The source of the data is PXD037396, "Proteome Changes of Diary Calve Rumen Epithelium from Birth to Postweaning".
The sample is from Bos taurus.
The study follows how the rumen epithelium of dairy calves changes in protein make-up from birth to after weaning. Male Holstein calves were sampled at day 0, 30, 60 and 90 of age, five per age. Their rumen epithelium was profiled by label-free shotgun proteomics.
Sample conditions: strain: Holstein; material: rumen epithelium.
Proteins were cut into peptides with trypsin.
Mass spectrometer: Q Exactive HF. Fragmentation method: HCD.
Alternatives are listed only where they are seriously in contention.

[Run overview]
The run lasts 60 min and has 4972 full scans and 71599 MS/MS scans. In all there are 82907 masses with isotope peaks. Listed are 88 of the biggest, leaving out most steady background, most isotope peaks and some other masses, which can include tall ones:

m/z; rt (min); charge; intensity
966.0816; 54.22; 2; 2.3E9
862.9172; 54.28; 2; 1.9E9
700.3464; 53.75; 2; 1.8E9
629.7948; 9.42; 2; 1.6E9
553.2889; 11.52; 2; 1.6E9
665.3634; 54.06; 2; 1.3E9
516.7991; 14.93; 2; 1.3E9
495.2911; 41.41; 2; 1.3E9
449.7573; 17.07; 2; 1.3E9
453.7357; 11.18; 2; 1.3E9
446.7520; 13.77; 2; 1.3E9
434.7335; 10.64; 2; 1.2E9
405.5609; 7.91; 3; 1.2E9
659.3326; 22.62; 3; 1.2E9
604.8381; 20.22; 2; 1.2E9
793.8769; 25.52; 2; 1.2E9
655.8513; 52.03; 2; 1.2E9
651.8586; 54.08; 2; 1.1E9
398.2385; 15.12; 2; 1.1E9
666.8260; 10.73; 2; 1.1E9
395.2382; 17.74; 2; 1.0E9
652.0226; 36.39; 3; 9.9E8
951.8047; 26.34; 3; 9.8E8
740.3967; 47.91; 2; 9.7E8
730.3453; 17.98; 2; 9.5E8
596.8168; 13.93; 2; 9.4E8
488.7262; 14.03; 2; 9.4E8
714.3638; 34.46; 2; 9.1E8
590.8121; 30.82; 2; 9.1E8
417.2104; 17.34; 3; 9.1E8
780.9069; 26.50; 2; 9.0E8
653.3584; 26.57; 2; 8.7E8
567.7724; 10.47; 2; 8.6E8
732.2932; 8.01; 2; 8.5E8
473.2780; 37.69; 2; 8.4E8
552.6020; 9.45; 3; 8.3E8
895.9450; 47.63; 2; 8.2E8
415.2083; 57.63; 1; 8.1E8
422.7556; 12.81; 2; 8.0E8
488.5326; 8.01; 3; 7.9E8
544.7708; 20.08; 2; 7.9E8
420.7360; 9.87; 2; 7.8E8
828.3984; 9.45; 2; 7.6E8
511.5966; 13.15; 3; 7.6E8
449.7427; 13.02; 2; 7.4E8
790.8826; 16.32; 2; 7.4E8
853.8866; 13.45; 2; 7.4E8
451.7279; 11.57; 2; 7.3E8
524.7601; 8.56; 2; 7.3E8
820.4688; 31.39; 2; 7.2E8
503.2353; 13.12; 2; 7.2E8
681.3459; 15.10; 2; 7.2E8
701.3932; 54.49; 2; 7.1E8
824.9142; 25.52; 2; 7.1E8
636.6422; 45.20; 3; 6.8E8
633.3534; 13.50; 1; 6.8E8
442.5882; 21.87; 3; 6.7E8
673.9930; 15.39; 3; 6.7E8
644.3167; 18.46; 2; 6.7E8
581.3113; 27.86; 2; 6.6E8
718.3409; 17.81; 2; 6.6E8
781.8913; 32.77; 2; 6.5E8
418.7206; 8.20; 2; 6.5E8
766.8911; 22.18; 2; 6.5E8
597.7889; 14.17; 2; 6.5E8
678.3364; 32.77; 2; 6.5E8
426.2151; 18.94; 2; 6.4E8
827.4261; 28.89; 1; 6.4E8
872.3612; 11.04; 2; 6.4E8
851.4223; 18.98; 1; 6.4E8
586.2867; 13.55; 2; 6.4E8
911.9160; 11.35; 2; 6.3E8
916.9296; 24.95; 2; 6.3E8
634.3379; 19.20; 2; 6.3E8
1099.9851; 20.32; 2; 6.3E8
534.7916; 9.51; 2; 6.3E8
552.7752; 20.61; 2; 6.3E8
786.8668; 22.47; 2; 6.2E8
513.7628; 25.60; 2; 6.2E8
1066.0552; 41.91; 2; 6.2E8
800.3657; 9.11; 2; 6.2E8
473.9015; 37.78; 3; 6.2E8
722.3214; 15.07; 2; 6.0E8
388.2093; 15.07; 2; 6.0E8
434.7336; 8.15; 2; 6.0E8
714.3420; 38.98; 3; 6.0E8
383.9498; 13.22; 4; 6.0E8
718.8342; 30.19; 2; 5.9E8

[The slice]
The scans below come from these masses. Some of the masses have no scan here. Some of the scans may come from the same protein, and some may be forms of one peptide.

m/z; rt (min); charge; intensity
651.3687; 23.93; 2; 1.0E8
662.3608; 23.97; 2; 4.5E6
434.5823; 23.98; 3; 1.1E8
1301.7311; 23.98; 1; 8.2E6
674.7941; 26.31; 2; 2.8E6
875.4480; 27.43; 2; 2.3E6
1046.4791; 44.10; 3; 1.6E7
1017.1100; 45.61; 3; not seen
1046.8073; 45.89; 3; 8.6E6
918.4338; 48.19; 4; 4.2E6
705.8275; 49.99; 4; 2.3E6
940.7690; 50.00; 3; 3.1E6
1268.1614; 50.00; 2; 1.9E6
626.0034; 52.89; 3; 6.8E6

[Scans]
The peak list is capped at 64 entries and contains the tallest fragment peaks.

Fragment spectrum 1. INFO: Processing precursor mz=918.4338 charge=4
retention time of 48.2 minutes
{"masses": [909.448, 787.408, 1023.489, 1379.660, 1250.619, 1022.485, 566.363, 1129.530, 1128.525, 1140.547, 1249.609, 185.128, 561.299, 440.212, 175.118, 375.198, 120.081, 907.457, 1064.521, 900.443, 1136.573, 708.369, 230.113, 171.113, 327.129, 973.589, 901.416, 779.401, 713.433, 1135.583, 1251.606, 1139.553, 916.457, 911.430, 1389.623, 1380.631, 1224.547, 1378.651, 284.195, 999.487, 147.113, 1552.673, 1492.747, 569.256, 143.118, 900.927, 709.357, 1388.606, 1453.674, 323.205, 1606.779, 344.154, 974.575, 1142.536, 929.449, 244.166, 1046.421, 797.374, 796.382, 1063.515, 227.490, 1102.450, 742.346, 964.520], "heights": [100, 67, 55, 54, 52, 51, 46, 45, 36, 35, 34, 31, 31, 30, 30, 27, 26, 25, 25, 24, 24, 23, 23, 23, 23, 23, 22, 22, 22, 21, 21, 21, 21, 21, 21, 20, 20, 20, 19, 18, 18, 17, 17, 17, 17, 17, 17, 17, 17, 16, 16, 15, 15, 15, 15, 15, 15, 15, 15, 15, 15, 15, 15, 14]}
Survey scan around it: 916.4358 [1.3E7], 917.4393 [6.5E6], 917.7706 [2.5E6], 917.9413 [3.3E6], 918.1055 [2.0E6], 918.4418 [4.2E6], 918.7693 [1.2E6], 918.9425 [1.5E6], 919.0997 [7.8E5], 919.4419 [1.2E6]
Peak labels:
  120.081 Imm-F
  143.118 a2
  147.113 y1
  171.113 b2
  244.166 y2
  566.363 y5
  713.433 y6
  973.589 y8
  1102.450 b19++
Interpretation: AVDPTC[+57.0215]KPSPC[+57.0215]DC[+57.0215]C[+57.0215]PPPELPGGPSVFIFPPKPK and a sodium ion in place of a proton (+21.982 Da), position not fixed by the fragments (uncertain, 40%)
From: Ig-like domain-containing protein (A0A3Q1M3L6), if the peptide is right

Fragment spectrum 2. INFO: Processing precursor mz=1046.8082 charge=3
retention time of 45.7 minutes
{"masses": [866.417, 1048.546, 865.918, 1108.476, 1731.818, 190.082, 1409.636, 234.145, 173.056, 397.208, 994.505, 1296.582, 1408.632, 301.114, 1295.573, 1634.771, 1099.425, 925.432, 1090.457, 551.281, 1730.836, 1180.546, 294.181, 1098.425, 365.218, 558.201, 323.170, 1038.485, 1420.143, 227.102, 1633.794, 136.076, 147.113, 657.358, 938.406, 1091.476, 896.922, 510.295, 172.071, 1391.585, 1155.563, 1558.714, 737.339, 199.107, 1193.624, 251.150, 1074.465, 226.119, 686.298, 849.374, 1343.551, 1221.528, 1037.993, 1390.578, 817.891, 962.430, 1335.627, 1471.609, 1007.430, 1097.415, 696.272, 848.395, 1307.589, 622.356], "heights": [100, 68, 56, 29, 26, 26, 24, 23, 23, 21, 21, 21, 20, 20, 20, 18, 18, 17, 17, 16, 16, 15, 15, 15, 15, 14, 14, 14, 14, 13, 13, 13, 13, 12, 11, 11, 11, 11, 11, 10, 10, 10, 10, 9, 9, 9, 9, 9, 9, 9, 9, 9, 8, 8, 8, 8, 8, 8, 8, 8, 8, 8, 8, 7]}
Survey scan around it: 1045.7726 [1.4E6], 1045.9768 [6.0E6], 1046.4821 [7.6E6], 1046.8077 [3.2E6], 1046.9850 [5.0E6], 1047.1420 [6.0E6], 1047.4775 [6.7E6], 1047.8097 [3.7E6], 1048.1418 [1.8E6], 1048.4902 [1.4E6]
Peak labels:
  136.076 Imm-Y
  147.113 y1
  173.056 b2
  199.107 y3++
  234.145 y2
  301.114 b3
  323.170 internal-PPQ
  397.208 y3
  510.295 y4
  551.281 internal-PPQLD
  558.201 internal-PESED
  657.358 y5
  686.298 internal-PESEDK
  696.272 b13-NH3++
  865.918 y15++
  866.417 y15++ isotope
  994.505 y8
  1180.546 y10
  1295.573 y11
  1296.582 y11 isotope
  1390.578 b13-H2O
  1391.585 b13-NH3
  1633.794 y14
  1730.836 y15
Interpretation: N[+0.9840]GQPESEDKYGTTPPQLDADSSYFLYSK (favoured, 80%); NGQ[+0.9840]PESEDKYGTTPPQLDADSSYFLYSK (outside chance, 10%)
Too few site-determining ions to place the modification firmly.
From: Ig-like domain-containing protein (A0A3Q1M3L6)

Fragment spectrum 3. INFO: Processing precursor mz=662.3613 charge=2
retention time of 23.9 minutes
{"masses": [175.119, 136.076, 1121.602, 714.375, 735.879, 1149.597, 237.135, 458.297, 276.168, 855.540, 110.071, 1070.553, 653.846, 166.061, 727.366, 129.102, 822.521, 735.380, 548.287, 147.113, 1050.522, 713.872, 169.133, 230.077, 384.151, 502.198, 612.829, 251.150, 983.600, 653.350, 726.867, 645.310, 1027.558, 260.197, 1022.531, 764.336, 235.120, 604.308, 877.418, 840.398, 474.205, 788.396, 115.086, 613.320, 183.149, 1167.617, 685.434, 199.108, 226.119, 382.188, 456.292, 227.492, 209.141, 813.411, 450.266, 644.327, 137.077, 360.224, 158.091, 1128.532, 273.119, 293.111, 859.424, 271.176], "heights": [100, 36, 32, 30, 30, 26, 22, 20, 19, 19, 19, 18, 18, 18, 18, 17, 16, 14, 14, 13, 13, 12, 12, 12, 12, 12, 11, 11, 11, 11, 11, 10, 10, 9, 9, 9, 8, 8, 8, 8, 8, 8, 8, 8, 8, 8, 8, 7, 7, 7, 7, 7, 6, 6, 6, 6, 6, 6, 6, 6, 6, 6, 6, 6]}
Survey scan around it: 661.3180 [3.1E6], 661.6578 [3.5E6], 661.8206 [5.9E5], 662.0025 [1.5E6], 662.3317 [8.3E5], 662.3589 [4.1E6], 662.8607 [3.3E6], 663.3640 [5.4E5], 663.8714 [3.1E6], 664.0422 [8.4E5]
Peak labels:
  110.071 Imm-H
  158.091 y1-NH3
  175.119 y1
  209.141 a2
  237.135 b2
  474.205 a4
  502.198 b4
  604.308 y11-NH3++
  612.829 y11++
  653.350 precursor-H2O++
  653.846 precursor-NH3++
  822.521 y8
  840.398 b8
  1050.522 b10
  1070.553 y10-NH3
  1121.602 a11
  1149.597 b11
Interpretation: VHNEGLPAPIVR, carrying a sodium ion in place of a proton (+21.982 Da) at an undetermined site (probable, 90%)
From: Ig-like domain-containing protein (A0A3Q1M3L6)

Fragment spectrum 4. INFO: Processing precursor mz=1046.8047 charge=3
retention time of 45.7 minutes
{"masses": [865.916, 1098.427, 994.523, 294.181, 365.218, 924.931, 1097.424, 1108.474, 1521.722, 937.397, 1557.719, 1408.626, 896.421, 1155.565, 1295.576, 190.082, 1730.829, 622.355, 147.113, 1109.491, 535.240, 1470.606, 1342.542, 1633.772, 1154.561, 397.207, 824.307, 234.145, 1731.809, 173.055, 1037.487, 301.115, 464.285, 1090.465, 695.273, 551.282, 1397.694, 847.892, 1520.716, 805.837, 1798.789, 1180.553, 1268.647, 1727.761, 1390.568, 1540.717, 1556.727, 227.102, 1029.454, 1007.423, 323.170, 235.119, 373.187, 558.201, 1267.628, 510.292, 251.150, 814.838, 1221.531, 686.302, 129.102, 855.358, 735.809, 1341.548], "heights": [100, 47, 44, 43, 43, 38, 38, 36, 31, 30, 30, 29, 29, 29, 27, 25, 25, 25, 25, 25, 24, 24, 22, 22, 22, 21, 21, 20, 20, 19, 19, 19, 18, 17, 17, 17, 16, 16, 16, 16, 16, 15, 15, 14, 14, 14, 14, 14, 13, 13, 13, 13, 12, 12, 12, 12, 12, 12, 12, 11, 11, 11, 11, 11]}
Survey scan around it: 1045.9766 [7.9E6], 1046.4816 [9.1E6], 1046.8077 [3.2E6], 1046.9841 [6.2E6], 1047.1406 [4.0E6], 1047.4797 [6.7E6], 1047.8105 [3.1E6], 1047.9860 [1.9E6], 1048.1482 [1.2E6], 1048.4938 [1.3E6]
Peak labels:
  129.102 y1-H2O
  147.113 y1
  173.055 b2
  234.145 y2
  301.115 b3
  323.170 internal-PPQ
  397.207 y3
  510.292 y4
  551.282 internal-PPQLD
  558.201 internal-PESED
  686.302 internal-PESEDK
  865.916 y15++
  1180.553 y10
  1295.576 y11
  1390.568 b13-H2O
  1633.772 y14
  1730.829 y15
Interpretation: N[+0.9840]GQPESEDKYGTTPPQLDADSSYFLYSK (probable, 85%)
From: Ig-like domain-containing protein (A0A3Q1M3L6)

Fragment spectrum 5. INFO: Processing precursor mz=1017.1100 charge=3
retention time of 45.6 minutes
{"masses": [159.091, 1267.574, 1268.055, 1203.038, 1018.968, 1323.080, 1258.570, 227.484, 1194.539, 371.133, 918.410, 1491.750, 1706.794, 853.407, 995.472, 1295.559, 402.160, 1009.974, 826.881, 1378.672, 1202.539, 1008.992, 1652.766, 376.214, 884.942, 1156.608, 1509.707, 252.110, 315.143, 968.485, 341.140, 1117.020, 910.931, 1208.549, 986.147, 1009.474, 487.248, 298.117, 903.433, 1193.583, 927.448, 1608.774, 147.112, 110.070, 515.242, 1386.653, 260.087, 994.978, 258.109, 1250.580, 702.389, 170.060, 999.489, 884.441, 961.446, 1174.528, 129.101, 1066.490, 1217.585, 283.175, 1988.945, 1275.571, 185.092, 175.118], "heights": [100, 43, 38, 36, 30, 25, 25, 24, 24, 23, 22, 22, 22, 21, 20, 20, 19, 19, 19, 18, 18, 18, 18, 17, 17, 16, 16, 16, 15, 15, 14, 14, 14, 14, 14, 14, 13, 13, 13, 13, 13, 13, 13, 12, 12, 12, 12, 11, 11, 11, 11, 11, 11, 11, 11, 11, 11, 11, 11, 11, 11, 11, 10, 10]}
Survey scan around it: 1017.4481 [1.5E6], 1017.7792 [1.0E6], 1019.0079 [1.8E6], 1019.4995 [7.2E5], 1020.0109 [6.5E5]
Peak labels: -
Interpretation: no reliable match

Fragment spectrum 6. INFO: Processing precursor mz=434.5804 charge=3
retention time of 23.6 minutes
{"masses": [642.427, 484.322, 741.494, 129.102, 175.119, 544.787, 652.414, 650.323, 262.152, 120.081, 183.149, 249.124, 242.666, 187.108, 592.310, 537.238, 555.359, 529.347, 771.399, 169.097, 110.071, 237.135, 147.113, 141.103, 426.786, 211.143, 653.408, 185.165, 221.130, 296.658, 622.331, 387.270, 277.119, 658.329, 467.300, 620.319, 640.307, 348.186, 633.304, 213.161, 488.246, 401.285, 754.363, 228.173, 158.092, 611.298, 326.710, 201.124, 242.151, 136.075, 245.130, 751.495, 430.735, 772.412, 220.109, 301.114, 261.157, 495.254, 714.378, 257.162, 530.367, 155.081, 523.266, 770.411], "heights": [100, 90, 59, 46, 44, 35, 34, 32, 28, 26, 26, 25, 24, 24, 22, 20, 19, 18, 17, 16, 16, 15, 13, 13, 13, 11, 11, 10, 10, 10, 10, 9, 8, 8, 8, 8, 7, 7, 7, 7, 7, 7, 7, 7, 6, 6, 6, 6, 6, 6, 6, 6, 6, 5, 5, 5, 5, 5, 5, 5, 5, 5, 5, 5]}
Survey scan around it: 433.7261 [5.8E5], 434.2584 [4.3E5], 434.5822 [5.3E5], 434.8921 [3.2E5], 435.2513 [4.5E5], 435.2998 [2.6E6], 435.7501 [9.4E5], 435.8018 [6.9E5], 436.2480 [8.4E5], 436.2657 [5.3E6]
Peak labels:
  110.071 Imm-H
  158.092 y1-NH3
  175.119 y1
  237.135 b2
  242.666 y4++
  257.162 y2-NH3
  301.114 internal-NEG
  326.710 y6++
  387.270 y3
  467.300 y4-NH3
  484.322 y4
  537.238 b5
  555.359 y5
  622.331 a6
  633.304 b6-NH3
  650.323 b6
  652.414 y6
Interpretation: VHNEGLPAPIVR (secure, 99%)
From: Ig-like domain-containing protein (A0A3Q1M3L6)

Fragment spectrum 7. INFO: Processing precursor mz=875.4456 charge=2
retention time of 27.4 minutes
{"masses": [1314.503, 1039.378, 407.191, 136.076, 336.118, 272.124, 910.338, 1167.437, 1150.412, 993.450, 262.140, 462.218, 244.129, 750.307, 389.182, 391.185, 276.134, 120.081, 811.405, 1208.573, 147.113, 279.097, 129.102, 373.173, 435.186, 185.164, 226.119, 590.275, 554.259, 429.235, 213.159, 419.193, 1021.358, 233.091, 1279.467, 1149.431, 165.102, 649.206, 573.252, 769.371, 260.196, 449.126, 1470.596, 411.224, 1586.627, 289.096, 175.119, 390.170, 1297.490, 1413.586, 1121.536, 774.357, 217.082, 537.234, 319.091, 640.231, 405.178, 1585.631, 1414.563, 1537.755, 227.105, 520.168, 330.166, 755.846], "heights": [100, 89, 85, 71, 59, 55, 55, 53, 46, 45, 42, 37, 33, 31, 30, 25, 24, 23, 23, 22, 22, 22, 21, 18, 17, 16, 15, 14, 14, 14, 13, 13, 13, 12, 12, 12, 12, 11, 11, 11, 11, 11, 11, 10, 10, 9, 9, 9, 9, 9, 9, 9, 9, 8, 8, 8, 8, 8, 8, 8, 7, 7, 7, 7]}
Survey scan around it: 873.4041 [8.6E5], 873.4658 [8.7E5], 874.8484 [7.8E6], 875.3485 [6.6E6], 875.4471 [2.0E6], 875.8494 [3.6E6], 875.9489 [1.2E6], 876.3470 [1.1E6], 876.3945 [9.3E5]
Peak labels:
  129.102 y1-H2O
  136.076 Imm-Y
  147.113 y1
  185.164 a2
  213.159 b2
  260.196 y2
  411.224 b4-H2O
  429.235 b4
  769.371 y13++
  993.450 y8
  1121.536 y9
  1208.573 y10
  1537.755 y13
Interpretation: VLSEISKPNDDYELK (secure, 99%)
From: Serpin family B member 13 (SERPINB13, E1BIP8)

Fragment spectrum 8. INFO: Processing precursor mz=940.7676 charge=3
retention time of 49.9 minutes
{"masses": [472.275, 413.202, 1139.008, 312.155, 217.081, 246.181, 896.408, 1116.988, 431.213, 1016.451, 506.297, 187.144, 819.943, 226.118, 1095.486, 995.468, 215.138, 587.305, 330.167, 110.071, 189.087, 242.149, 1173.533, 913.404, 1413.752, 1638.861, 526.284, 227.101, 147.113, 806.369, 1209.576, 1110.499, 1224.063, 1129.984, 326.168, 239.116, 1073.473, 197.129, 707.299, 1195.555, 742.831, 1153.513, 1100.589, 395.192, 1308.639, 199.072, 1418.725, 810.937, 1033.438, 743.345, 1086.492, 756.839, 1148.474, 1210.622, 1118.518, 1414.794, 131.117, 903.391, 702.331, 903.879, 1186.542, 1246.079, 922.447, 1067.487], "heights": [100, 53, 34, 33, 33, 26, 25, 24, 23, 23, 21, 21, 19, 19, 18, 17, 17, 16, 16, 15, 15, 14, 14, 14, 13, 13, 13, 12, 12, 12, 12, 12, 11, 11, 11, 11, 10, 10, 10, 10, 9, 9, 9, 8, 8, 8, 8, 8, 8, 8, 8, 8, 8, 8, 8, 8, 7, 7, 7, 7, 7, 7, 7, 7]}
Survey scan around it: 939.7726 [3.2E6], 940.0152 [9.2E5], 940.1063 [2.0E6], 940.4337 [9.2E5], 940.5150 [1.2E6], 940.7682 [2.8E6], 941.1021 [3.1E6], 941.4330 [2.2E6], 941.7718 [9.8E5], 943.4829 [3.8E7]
Peak labels:
  110.071 Imm-H
  147.113 y1
  187.144 internal-TL-CO
  189.087 a2
  197.129 internal-TL-H2O
  199.072 b2-H2O
  215.138 internal-TL
  217.081 b2
  227.101 internal-PE
  246.181 y2
  312.155 b3-H2O
  326.168 internal-PEV
  330.167 b3
  413.202 b4-H2O
  431.213 b4
  472.275 y4
  526.284 b5-H2O
  587.305 y5
  702.331 y6
  896.408 y8
  995.468 y9
  1016.451 y18++
  1086.492 y20-H2O++
  1095.486 y20++
  1110.499 y10
  1129.984 y21-H2O++
  1139.008 y21++
  1186.542 y22-H2O++
  1195.555 y22++
  1209.576 y11
  1246.079 y23++
  1308.639 y12
Interpretation: DTLTISGTPEVTC[+57.0215]VVVDVGHDDPEVK with a calcium ion in place of two protons (+37.947 Da); the site is not settled (probable, 90%)
From: Ig-like domain-containing protein (A0A3Q1M3L6)

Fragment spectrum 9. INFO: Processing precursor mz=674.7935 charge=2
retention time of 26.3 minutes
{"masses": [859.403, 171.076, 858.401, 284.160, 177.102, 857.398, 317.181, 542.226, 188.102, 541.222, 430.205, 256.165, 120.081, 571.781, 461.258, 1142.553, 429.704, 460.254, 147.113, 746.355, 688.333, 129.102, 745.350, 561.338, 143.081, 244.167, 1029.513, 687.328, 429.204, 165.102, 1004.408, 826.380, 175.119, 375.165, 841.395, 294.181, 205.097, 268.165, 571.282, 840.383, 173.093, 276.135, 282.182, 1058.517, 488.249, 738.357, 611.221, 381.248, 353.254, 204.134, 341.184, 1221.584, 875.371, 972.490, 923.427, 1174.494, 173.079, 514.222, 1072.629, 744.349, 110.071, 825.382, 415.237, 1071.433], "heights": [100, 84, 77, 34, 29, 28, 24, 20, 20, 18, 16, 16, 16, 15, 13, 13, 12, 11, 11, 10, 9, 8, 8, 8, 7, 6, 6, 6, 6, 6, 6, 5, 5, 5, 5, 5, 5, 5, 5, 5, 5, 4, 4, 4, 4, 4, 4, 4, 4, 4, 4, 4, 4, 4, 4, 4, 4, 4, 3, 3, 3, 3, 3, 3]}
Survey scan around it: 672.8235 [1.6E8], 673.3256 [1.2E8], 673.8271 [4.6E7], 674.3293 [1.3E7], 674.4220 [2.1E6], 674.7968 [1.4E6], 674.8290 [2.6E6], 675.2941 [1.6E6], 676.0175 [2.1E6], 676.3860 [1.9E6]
Peak labels: -
Interpretation: no peptide assigned

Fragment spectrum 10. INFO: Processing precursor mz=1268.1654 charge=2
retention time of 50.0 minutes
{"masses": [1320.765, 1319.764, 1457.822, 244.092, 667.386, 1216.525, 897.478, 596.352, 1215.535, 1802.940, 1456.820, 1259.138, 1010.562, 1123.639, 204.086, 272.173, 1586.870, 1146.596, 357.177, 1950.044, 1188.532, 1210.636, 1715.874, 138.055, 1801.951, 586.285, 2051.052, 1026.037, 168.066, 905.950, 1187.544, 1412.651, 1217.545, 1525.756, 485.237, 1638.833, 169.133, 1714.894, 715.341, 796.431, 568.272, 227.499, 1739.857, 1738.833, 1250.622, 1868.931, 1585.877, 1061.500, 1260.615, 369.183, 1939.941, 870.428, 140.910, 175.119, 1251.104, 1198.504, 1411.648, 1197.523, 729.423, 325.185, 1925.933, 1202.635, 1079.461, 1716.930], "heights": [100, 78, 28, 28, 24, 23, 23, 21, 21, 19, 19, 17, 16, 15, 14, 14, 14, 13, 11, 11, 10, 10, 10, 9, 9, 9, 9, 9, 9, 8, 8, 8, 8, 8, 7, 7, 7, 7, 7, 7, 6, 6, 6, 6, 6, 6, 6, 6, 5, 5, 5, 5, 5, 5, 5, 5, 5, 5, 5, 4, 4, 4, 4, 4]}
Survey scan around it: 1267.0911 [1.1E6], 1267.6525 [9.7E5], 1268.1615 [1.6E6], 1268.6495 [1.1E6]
Peak labels:
  244.092 b2
  325.185 internal-PLN
  357.177 b3
  485.237 b4
  568.272 b5-H2O
  586.285 b5
  715.341 b6-H2O
  729.423 y14++
  1026.037 y19++
  1146.596 y21++
  1197.523 b10-H2O
  1198.504 b10-NH3
  1210.636 y22++
  1215.535 b10
  1259.138 precursor-H2O++
  1320.765 y13
  1411.648 b12
  1412.651 b12 isotope
  1457.822 y14
  1586.870 y15
  1738.833 b15
  1802.940 y17
  1950.044 y18
  2051.052 y19
Interpretation: DQLQTFSEEHPVLLTAAPLNPSK (favoured, 75%)

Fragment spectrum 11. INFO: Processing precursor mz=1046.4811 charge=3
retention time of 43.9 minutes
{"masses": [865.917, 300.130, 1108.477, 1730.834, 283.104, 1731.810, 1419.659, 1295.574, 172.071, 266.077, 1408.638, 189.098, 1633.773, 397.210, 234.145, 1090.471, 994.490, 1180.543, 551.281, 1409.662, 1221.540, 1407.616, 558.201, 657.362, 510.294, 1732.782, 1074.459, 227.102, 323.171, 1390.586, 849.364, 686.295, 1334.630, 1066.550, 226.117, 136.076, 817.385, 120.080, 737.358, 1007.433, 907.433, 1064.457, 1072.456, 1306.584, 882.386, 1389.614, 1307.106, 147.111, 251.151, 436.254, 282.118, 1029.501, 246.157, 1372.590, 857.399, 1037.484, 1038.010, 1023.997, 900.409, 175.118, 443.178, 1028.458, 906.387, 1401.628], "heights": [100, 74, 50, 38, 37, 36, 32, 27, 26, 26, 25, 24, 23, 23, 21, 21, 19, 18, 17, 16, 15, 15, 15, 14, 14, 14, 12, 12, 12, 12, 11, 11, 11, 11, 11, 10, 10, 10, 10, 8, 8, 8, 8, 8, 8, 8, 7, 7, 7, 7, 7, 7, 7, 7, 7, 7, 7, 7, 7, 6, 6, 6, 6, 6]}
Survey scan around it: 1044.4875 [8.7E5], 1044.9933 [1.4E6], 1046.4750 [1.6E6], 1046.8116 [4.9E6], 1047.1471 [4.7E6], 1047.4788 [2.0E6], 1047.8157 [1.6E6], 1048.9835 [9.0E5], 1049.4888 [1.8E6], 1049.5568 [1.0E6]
Compared with scan 4, this peptide measures about 0.97 Da lighter. Recurring here: that scan's y2, y3, y4, y10, y11, y14, y15 and y15++.
Peak labels:
  120.080 Imm-F
  136.076 Imm-Y
  147.111 y1
  172.071 b2
  226.117 internal-QP
  227.102 internal-PE
  234.145 y2
  282.118 b3-H2O
  283.104 b3-NH3
  300.130 b3
  323.171 internal-PPQ
  397.210 y3
  436.254 internal-PPQL
  443.178 internal-PESE
  510.294 y4
  551.281 internal-PPQLD
  558.201 internal-PESED
  657.362 y5
  686.295 internal-PESEDK
  817.385 y14++
  857.399 y15-NH3++
  865.917 y15++
  907.433 y16-H2O++
  994.490 y8
  1072.456 b20++
  1180.543 y10
  1295.574 y11
  1306.584 y23++
  1389.614 b13-H2O
  1390.586 b13-NH3
  1407.616 b13
  1408.638 y12
  1419.659 y25++
  1633.773 y14
  1730.834 y15
Interpretation: NGQPESEDKYGTTPPQLDADSSYFLYSK (secure, 99%)
From: Ig-like domain-containing protein (A0A3Q1M3L6)

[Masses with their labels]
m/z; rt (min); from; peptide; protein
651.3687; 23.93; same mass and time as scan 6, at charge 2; VHNEGLPAPIVR; Ig-like domain-containing protein (A0A3Q1M3L6)
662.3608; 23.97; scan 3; VHNEGLPAPIVR, carrying a sodium ion in place of a proton (+21.982 Da) at an undetermined site; Ig-like domain-containing protein (A0A3Q1M3L6)
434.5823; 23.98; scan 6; VHNEGLPAPIVR; Ig-like domain-containing protein (A0A3Q1M3L6)
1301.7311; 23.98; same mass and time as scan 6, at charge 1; VHNEGLPAPIVR; Ig-like domain-containing protein (A0A3Q1M3L6)
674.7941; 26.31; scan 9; unassigned; -
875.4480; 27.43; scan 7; VLSEISKPNDDYELK; SERPINB13
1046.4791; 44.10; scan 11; NGQPESEDKYGTTPPQLDADSSYFLYSK; Ig-like domain-containing protein (A0A3Q1M3L6)
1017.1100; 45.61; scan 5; unassigned; -
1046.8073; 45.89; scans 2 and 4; N[+0.9840]GQPESEDKYGTTPPQLDADSSYFLYSK; Ig-like domain-containing protein (A0A3Q1M3L6)
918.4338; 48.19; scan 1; AVDPTC[+57.0215]KPSPC[+57.0215]DC[+57.0215]C[+57.0215]PPPELPGGPSVFIFPPKPK plus a sodium ion in place of a proton (+21.982 Da), site not determined (only a guess); Ig-like domain-containing protein (A0A3Q1M3L6), if the peptide is right
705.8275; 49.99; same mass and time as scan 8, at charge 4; DTLTISGTPEVTC[+57.0215]VVVDVGHDDPEVK, carrying a calcium ion in place of two protons (+37.947 Da) at an undetermined site; Ig-like domain-containing protein (A0A3Q1M3L6)
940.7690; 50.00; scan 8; DTLTISGTPEVTC[+57.0215]VVVDVGHDDPEVK plus a calcium ion in place of two protons (+37.947 Da), site not determined; Ig-like domain-containing protein (A0A3Q1M3L6)
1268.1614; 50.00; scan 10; DQLQTFSEEHPVLLTAAPLNPSK (uncertain); -
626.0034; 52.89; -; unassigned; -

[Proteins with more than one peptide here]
- Scans 2, 3, 4, 6, 8 and 11: 3 peptides of Ig-like domain-containing protein (A0A3Q1M3L6). These scans cover residues 155-180, 229-240 and 290-317 of its 425 residues. Scan 1 may belong here too.